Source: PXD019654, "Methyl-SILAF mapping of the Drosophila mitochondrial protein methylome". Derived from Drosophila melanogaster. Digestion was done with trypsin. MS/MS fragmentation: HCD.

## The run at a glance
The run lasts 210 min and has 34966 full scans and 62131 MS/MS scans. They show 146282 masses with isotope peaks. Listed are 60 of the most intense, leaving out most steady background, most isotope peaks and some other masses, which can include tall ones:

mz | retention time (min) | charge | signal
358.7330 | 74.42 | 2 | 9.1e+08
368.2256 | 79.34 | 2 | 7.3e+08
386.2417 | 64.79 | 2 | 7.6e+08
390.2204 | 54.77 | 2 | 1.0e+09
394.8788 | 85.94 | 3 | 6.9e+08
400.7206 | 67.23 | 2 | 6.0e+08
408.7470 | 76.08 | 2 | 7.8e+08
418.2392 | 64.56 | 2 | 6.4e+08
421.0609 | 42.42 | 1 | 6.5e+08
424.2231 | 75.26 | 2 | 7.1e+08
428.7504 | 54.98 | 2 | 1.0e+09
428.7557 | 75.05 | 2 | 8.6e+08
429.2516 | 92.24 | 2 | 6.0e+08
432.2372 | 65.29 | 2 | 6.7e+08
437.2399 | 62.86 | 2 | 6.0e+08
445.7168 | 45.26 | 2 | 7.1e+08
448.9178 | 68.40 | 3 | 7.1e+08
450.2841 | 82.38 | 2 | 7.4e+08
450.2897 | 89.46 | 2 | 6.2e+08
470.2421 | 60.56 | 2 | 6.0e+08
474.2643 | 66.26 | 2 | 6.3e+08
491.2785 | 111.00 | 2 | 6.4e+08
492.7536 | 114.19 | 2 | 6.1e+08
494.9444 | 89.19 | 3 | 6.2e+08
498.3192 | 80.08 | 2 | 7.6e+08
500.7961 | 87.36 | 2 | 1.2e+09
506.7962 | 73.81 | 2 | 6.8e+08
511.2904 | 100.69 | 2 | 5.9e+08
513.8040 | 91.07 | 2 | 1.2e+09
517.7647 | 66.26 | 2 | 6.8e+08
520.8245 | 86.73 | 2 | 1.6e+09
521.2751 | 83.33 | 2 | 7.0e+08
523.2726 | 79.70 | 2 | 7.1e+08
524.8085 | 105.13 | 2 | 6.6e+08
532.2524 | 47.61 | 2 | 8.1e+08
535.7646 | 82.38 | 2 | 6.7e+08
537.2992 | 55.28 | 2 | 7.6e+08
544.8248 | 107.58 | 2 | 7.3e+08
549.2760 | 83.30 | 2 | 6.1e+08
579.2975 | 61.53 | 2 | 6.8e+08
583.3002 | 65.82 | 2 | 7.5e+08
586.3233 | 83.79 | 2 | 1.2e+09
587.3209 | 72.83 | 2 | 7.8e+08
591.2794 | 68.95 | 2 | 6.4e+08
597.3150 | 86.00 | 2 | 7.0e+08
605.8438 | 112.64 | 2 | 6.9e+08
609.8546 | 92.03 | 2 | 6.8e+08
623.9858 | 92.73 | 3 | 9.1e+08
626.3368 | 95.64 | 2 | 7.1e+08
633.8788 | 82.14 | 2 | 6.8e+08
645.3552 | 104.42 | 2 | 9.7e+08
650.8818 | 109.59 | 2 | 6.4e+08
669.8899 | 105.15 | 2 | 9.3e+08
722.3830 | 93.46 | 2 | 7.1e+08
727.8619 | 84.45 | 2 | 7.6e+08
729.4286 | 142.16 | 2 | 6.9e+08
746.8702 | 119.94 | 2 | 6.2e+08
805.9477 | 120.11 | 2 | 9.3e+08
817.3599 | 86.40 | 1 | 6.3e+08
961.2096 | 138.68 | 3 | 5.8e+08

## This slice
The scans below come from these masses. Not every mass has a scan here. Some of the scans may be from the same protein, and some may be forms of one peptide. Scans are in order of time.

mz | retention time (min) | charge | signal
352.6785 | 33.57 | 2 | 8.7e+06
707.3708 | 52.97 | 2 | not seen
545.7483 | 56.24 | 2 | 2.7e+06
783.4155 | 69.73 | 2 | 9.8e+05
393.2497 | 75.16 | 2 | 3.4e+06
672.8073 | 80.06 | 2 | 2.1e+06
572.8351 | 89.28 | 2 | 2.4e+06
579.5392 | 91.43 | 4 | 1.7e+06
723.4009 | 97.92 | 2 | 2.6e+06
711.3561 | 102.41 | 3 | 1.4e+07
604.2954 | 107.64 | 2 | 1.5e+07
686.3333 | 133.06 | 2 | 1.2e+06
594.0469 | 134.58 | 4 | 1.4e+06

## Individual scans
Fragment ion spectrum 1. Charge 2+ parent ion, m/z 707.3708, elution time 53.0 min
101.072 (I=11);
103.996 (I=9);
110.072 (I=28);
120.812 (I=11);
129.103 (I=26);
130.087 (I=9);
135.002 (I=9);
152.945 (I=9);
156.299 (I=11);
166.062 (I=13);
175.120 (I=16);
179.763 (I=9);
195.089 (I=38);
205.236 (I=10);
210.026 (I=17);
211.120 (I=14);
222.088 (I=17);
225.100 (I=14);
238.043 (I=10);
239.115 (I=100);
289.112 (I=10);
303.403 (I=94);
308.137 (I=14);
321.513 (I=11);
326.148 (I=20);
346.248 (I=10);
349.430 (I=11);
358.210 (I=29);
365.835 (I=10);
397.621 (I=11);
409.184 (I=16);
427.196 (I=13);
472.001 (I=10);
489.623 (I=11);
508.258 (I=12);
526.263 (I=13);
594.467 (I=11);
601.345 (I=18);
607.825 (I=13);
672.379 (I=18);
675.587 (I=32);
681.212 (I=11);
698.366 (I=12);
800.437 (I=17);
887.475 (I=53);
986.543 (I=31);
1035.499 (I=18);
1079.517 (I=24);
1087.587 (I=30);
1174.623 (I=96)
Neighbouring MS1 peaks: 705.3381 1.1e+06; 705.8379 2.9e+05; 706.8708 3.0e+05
Peak labels:
- y1 +R, 175.120
- y5, 601.345
- y6 +A, 672.379
- y7 +Q, 800.437
- y8 +S, 887.475
- y9 +V, 986.543
- y10 +T, 1087.587
- y11 +S, 1174.623
- b2 +TH, 239.115
- b3 +S, 326.148
- b4 +T, 427.196
- b5 +V, 526.263
- b3-H2O, 308.137
- b4-H2O, 409.184
- b5-H2O, 508.258
- a2, 211.120
- int. HS, 225.100
- Imm-Q, 101.072
- Imm-H, 110.072
Likeliest peptide: THSTVSQAIQQGR with an M+1 precursor (prob. 99%)
Source protein: Ribonuclease Z, mitochondrial (RNaseZ, Q8MKW7)

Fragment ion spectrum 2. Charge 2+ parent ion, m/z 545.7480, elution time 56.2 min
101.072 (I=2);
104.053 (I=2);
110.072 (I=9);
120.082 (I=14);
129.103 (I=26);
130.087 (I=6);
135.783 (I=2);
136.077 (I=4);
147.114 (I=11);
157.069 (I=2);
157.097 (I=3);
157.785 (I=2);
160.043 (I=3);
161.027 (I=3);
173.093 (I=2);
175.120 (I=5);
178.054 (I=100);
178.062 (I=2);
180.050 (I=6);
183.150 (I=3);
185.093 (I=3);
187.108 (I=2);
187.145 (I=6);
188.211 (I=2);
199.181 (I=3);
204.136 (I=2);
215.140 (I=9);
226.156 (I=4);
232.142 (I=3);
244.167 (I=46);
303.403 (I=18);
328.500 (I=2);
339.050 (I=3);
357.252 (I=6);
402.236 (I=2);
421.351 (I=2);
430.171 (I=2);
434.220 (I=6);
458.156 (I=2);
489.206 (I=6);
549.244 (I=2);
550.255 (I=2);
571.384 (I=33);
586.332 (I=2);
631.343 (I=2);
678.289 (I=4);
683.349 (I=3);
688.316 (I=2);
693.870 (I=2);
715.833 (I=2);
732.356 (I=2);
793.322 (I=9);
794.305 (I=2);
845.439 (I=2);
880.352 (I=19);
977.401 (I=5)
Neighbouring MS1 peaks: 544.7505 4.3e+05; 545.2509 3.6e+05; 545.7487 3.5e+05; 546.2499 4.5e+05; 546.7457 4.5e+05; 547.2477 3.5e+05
Peak labels:
- y1 +R, 175.120
- y3 +MQ, 434.220
- y4 +D, 549.244
- y5 +E, 678.289
- y6 +D, 793.322
- y7 +S, 880.352
- y8 +P, 977.401
- y8++, 489.206
- a2, 183.150
- Imm-Q, 101.072
- Imm-M, 104.053
Likeliest peptide: LPSDEDMQR (prob. 90%)
Source protein: Ribonuclease Z, mitochondrial (RNaseZ, Q8MKW7)

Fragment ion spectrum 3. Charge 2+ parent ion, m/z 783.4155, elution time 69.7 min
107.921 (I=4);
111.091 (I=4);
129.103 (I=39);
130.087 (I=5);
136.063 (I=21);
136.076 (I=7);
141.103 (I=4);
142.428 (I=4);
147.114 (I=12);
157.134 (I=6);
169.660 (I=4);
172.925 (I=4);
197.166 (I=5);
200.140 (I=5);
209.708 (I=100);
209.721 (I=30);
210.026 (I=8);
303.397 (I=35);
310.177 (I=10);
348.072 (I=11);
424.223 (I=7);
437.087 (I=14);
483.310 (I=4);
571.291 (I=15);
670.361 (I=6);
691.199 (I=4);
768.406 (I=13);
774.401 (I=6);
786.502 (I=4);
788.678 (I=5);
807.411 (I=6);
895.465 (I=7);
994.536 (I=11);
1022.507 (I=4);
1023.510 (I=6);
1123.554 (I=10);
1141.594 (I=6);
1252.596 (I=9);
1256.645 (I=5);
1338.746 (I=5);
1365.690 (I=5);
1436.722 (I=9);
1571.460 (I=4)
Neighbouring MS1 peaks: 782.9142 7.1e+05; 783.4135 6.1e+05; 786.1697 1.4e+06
Peak labels:
- y1 +K, 147.114
- y2 +Y, 310.177
- y3 +N, 424.223
- y4 +F, 571.291
- y5 +V, 670.361
- y6 +H, 807.411
- y8 +TN, 1022.507
- y9 +T, 1123.554
- y10 +E, 1252.596
- y11 +L, 1365.690
- y12 +A, 1436.722
- b2 +KA, 200.140
- b8, 895.465
- b9 +V, 994.536
- b10 +F, 1141.594
- y1-H2O, 129.103
- y1-NH3, 130.087
- p-NH3++, 774.401
- Imm-Y, 136.076
- y8 isotope, 1023.510
Likeliest peptide: KALETTNHVFNYK with an M+1 precursor (prob. 99%)
Source protein: Bleomycin hydrolase (Dmel\CG1440, X2JEJ0)

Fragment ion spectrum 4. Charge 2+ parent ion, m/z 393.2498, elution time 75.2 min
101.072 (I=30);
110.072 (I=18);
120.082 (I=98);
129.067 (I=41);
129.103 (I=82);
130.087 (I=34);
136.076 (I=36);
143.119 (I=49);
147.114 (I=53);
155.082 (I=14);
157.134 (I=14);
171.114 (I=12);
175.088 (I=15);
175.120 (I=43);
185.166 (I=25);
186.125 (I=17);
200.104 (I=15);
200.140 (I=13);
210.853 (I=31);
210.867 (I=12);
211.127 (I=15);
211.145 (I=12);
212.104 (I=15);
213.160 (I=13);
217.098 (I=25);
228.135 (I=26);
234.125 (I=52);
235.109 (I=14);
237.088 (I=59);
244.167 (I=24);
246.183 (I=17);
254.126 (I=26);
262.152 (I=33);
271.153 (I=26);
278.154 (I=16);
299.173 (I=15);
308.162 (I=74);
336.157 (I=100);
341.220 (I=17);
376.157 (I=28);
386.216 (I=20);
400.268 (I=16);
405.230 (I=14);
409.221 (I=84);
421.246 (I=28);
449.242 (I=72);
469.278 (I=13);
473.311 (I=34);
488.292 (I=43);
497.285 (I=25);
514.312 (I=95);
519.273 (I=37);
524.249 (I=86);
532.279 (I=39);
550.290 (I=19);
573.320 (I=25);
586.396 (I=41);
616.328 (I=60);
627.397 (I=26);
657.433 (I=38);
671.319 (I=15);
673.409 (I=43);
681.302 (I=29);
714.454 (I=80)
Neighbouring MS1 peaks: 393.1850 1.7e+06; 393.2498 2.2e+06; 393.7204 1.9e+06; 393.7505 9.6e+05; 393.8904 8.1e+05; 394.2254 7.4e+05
Peak labels:
- y1 +K, 147.114
- y2 +V, 246.183
- y4 +NL, 473.311
- y5 +L, 586.396
- y6 +A, 657.433
- y7 +G, 714.454
- b2 +AG, 129.067
- b3 +A, 200.104
- y1-H2O, 129.103
- y1-NH3, 130.087
- b5-H2O, 409.221
- a2, 101.072
- int. ALN, 299.173
- int. LNL, 341.220
Likeliest peptide: AGALNLVK (prob. 99%)
Source protein: Ribonuclease Z, mitochondrial (RNaseZ, Q8MKW7)

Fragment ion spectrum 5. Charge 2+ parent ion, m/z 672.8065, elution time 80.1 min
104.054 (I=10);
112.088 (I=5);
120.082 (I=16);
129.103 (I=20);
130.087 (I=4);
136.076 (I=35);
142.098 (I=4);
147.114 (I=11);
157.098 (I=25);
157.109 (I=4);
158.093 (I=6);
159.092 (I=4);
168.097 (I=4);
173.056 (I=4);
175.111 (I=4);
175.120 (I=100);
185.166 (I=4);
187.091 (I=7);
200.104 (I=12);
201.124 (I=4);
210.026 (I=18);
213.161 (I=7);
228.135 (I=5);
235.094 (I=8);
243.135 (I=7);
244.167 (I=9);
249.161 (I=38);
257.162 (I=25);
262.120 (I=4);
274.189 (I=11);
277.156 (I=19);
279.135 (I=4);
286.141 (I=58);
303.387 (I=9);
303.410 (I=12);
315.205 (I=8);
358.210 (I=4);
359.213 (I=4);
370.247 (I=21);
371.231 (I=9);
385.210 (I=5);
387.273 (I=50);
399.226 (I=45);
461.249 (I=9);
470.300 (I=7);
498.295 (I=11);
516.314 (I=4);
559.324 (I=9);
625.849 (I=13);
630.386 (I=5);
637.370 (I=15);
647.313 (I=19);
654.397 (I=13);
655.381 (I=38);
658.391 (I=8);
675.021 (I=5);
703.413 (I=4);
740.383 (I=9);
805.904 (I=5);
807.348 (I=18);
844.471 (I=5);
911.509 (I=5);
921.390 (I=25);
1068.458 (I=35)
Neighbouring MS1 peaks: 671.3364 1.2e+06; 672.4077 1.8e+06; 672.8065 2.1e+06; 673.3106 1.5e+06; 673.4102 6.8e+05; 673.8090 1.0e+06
Peak labels:
- y1 +R, 175.120
- y4 +GTQ, 461.249
- y6 +GE, 647.313
- y7 +C(cam), 807.348
- y8 +N, 921.390
- y9 +F, 1068.458
- b2 +YL, 277.156
- y1-H2O, 157.109
- y1-NH3, 158.093
- a2, 249.161
- Imm-R-NH3, 112.088
- Imm-F, 120.082
- Imm-Y, 136.076
Likeliest peptide: YLFNC(cam)GEGTQR (prob. 99%)
Source protein: Ribonuclease Z, mitochondrial (RNaseZ, Q8MKW7)

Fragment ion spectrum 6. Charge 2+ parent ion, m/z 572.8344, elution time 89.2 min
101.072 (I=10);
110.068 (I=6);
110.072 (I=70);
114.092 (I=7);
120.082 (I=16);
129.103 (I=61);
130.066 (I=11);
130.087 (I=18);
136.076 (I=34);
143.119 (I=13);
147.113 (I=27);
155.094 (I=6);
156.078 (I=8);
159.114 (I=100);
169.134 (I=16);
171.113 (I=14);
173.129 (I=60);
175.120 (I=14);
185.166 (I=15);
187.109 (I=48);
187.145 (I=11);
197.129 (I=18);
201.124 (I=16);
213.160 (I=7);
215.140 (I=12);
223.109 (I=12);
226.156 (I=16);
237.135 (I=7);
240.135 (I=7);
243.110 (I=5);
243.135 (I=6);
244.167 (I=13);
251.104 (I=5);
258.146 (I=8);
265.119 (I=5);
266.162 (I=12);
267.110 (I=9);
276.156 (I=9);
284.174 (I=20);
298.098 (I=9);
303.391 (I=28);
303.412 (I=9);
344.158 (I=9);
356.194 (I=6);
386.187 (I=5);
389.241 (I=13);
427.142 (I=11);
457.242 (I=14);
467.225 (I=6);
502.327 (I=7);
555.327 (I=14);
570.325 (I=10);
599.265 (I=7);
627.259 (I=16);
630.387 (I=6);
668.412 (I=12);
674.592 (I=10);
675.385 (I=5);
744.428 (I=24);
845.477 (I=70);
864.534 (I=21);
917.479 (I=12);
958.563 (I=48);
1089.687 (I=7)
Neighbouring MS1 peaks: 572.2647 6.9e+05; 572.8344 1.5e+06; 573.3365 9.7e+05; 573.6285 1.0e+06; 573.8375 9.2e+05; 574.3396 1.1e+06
Peak labels:
- y1 +K, 147.113
- y2 +E, 276.156
- y3 +L, 389.241
- y4 +L, 502.327
- y5 +Q, 630.387
- y6 +N, 744.428
- y7 +T, 845.477
- y8 +I, 958.563
- b2 +SV, 187.109
- y1-H2O, 129.103
- y1-NH3, 130.087
- y2-H2O, 258.146
- a2, 159.114
- int. TNQ, 344.158
- int. NQL, 356.194
- int. ITNQ, 457.242
- Imm-Q, 101.072
Likeliest peptide: SVITNQLLEK (prob. 99%)
Source protein: Bleomycin hydrolase (Dmel\CG1440, X2JEJ0)

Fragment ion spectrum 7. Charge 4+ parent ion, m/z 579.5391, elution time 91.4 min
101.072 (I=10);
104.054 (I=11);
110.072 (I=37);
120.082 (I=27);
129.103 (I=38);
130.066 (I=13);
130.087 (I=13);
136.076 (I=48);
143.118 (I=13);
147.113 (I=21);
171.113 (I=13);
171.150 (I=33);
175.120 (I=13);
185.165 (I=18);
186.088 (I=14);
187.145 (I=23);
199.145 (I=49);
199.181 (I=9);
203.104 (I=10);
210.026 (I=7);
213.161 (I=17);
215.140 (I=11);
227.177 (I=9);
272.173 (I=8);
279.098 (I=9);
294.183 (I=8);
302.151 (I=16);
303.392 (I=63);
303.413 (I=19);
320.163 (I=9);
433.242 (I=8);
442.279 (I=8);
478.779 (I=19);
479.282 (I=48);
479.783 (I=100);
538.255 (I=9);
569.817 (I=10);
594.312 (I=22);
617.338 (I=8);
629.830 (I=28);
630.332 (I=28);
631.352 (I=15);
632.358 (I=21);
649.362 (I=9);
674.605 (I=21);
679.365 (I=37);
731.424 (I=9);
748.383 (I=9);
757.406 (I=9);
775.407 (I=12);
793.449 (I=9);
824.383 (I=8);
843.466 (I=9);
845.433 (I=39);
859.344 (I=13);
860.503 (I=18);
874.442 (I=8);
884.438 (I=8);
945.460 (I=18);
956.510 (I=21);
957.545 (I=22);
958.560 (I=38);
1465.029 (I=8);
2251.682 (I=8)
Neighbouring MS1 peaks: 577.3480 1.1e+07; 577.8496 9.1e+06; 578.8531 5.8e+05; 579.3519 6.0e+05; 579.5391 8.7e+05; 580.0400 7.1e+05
Peak labels:
- y1 +R, 175.120
- y2 +P, 272.173
- y9++, 594.312
- y10++ +A, 629.830
- y11++ +V, 679.365
- y13++ +GV, 757.406
- b2 +AN, 186.088
- b8, 859.344
- Imm-Q, 101.072
- Imm-M, 104.054
- Imm-H, 110.072
- Imm-Y, 136.076
- y10++ isotope, 630.332
Likeliest peptide: ANETEEQGVVAMTNYHLRPR (prob. 90%)
Source protein: Ribonuclease Z, mitochondrial (RNaseZ, Q8MKW7)

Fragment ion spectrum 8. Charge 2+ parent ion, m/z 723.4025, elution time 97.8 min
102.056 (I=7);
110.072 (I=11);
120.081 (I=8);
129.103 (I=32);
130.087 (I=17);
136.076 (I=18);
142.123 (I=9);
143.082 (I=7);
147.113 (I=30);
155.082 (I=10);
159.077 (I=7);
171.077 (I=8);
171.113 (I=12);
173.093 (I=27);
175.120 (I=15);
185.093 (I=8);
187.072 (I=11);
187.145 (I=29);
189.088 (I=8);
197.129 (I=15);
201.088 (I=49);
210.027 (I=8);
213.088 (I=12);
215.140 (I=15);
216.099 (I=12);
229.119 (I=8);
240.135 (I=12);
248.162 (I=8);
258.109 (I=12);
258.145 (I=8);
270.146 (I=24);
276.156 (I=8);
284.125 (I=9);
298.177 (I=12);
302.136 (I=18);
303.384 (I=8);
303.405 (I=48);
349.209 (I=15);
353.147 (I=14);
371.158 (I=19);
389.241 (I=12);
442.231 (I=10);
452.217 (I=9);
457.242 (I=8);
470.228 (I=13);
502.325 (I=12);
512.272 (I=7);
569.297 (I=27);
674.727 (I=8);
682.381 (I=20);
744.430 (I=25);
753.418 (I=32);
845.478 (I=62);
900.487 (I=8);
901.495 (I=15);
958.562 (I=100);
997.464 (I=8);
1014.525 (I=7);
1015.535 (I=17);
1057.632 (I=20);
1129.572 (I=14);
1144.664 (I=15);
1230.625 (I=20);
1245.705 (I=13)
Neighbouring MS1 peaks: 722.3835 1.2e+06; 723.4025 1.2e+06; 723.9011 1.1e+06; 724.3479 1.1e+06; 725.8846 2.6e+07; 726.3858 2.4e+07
Relative to scan 6, the neutral mass is about 301.14 Da heavier. Shared peaks include scan 6's y1, y2, y3, y4, y6, y7 and y8.
Peak labels:
- y1 +K, 147.113
- y2 +E, 276.156
- y3 +L, 389.241
- y4 +L, 502.325
- y6 +NQ, 744.430
- y7 +T, 845.478
- y8 +I, 958.562
- y9 +V, 1057.632
- y10 +S, 1144.664
- y11 +T, 1245.705
- b2 +AE, 201.088
- b3 +T, 302.136
- y1-H2O, 129.103
- y1-NH3, 130.087
- y2-H2O, 258.145
- b3-H2O, 284.125
- b4-H2O, 371.158
- b5-H2O, 470.228
- a2, 173.093
- int. TS-H2O, 171.077
- int. IT-CO, 187.145
- int. TS, 189.088
- int. IT-H2O, 197.129
- int. IT, 215.140
- int. TN, 216.099
- int. ITNQ, 457.242
- Imm-E, 102.056
Likeliest peptide: AETSVITNQLLEK (prob. 99%)
Source protein: Bleomycin hydrolase (Dmel\CG1440, X2JEJ0)

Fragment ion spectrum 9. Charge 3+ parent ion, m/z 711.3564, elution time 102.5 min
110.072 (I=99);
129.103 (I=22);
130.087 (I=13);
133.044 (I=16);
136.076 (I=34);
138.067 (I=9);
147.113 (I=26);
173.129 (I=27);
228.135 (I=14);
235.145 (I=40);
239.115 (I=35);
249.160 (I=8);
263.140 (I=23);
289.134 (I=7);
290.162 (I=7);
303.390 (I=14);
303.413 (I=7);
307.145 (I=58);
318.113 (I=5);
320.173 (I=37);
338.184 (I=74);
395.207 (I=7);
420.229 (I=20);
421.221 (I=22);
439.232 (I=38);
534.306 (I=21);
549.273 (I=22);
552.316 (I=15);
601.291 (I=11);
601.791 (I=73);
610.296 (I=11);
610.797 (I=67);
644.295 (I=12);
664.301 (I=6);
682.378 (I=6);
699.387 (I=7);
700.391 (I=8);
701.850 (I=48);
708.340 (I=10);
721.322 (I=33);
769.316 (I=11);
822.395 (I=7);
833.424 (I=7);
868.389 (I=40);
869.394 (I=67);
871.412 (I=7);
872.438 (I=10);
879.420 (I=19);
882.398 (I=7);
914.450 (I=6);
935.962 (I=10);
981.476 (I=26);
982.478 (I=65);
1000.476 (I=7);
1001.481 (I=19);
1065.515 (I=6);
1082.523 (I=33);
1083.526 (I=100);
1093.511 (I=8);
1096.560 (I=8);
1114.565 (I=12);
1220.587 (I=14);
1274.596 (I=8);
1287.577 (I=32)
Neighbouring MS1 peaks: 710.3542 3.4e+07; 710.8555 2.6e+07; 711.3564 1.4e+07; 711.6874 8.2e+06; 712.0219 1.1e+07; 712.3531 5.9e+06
Peak labels: no assignments
Likeliest peptide: none found
Several fragments fit a peptide of similar m/z: SLHTLFGDELC(cam)K [z=2] - y1 147.113, y2 307.145, b3 338.184, y3 420.229, b4 439.232, y4 549.273, b5 552.316, y5 664.301, b6 699.387, y6 721.322, y7 868.389, y8 981.476, b9 1000.476, y9 1082.523

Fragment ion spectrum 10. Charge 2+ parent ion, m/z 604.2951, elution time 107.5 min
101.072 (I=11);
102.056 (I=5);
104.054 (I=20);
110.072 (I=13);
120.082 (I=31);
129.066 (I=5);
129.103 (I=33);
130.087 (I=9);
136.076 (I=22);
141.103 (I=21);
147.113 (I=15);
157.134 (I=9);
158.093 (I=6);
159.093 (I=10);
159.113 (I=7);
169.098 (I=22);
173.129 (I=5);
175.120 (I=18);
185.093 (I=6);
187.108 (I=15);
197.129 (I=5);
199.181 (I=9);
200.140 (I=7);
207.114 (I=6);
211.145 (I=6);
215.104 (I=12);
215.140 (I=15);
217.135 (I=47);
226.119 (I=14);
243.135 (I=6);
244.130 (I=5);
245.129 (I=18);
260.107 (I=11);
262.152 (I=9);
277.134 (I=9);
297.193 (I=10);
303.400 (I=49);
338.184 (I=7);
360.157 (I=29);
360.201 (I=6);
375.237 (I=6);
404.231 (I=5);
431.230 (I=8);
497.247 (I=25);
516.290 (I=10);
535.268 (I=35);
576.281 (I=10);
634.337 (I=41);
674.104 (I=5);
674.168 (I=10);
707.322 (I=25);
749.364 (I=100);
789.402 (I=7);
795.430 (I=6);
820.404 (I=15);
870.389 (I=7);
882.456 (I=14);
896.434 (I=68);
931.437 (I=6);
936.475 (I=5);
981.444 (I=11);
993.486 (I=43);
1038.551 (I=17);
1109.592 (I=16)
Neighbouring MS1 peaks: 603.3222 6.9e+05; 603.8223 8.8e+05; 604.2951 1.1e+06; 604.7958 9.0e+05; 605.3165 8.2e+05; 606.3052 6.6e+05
Peak labels:
- y1 +R, 175.120
- y2 +S, 262.152
- y3 +L, 375.237
- y4 +C(cam), 535.268
- y5 +V, 634.337
- y6 +D, 749.364
- y7 +F, 896.434
- y8 +P, 993.486
- y8++, 497.247
- b2 +VD, 215.104
- y1-NH3, 158.093
- a2, 187.108
- int. PF-CO, 217.135
- int. PF, 245.129
- int. VC(cam), 260.107
- int. DPF, 360.157
- Imm-F, 120.082
Likeliest peptide: VDPFDVC(cam)LSR (prob. 99%)
Source protein: Bleomycin hydrolase (Dmel\CG1440, X2JEJ0)

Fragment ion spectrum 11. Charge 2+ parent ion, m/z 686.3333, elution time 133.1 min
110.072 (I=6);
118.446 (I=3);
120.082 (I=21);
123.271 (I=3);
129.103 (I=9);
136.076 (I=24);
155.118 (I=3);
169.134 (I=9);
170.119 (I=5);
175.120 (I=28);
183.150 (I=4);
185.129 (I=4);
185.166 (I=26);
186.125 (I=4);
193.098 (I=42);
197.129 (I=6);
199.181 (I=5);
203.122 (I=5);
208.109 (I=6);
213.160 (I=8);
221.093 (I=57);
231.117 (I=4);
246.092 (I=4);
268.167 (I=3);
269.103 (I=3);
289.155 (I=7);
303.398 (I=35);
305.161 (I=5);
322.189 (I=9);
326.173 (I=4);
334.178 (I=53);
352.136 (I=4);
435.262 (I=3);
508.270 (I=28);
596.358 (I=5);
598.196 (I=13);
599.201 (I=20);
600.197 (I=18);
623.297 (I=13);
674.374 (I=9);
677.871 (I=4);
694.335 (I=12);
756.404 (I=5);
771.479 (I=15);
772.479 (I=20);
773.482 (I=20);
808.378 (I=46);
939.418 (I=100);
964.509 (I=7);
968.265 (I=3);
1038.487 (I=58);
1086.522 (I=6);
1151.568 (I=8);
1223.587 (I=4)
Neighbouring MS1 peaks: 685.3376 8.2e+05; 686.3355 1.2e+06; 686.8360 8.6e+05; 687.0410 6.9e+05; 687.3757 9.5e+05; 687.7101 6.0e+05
Peak labels:
- y1 +R, 175.120
- y2 +F, 322.189
- y3 +W, 508.270
- y4 +D, 623.297
- y5 +A, 694.335
- y6 +N, 808.378
- y7 +M, 939.418
- y8 +V, 1038.487
- y9 +L, 1151.568
- b2 +GY, 221.093
- b3 +L, 334.178
- y2-NH3, 305.161
- a2, 193.098
- int. LV-CO, 185.166
- int. VM-CO, 203.122
- int. LV, 213.160
- int. VM, 231.117
- int. MN, 246.092
- Imm-F, 120.082
- Imm-Y, 136.076
Likeliest peptide: GYLVMNADWFR (prob. 99%)
Source protein: Bleomycin hydrolase (Dmel\CG1440, X2JEJ0)

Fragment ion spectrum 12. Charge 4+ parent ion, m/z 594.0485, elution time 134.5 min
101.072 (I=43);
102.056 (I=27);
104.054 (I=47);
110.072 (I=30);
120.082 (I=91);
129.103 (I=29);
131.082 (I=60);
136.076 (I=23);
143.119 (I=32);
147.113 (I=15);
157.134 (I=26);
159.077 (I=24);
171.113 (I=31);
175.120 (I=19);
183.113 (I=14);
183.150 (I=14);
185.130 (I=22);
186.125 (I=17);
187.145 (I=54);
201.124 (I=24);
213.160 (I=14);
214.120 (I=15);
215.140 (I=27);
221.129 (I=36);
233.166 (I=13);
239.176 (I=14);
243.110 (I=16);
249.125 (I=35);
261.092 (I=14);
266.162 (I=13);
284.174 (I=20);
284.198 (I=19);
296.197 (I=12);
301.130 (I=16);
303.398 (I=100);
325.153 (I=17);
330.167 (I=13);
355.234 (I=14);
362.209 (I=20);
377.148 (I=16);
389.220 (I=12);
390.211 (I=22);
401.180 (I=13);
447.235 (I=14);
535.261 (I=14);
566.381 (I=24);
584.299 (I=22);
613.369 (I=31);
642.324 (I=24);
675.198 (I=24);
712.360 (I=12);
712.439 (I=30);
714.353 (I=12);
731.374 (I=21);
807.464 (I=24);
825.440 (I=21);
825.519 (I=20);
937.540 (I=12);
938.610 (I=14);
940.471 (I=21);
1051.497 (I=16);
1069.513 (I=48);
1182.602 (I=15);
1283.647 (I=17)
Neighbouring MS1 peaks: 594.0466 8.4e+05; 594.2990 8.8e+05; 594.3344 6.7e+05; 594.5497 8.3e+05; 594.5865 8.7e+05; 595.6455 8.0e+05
Peak labels:
- y1 +K, 147.113
- y2 +H, 284.174
- y3 +Y, 447.235
- y4 +H, 584.299
- y5 +Q, 712.360
- y6 +L, 825.440
- y7 +D, 940.471
- y8 +E, 1069.513
- y8++, 535.261
- y9 +I, 1182.602
- y10 +T, 1283.647
- y10++, 642.324
- b2 +VA, 171.113
- b3 +I, 284.198
- b4 +A, 355.234
- b7 +FDN, 731.374
- y1-H2O, 129.103
- y2-H2O, 266.162
- y8-H2O, 1051.497
- b7-NH3, 714.353
- a2, 143.119
- int. EVT, 330.167
- int. FDN, 377.148
- Imm-Q, 101.072
- Imm-E, 102.056
- Imm-M, 104.054
- Imm-H, 110.072
- Imm-F, 120.082
- Imm-Y, 136.076
Likeliest peptide: VAIAFDNMEVTIEDLQHYHK (prob. 99%)
Source protein: Ribonuclease Z, mitochondrial (RNaseZ, Q8MKW7)

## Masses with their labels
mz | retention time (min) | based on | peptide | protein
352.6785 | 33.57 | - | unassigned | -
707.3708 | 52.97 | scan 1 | THSTVSQAIQQGR with an M+1 precursor | RNaseZ
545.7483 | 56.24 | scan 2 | LPSDEDMQR | RNaseZ
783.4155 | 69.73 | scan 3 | KALETTNHVFNYK with an M+1 precursor | Bleomycin hydrolase (X2JEJ0)
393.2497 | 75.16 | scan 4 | AGALNLVK | RNaseZ
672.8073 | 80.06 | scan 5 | YLFNC(cam)GEGTQR | RNaseZ
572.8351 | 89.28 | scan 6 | SVITNQLLEK | Bleomycin hydrolase (X2JEJ0)
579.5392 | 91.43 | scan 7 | ANETEEQGVVAMTNYHLRPR | RNaseZ
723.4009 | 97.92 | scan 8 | AETSVITNQLLEK | Bleomycin hydrolase (X2JEJ0)
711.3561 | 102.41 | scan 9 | unassigned | -
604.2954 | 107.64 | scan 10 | VDPFDVC(cam)LSR | Bleomycin hydrolase (X2JEJ0)
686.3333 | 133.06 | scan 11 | GYLVMNADWFR | Bleomycin hydrolase (X2JEJ0)
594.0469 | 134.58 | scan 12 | VAIAFDNMEVTIEDLQHYHK | RNaseZ

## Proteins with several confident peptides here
- Scans 1, 2, 4, 5, 7 and 12: 6 peptides of Ribonuclease Z, mitochondrial (RNaseZ, Q8MKW7). These scans cover residues 84-94, 207-214, 388-407, 668-680 and 702-730 of its 766 residues.
- Scans 3, 6, 8, 10 and 11: 5 peptides of Bleomycin hydrolase (Dmel\CG1440, X2JEJ0). These scans cover residues 98-110, 131-153 and 502-512 of its 551 residues.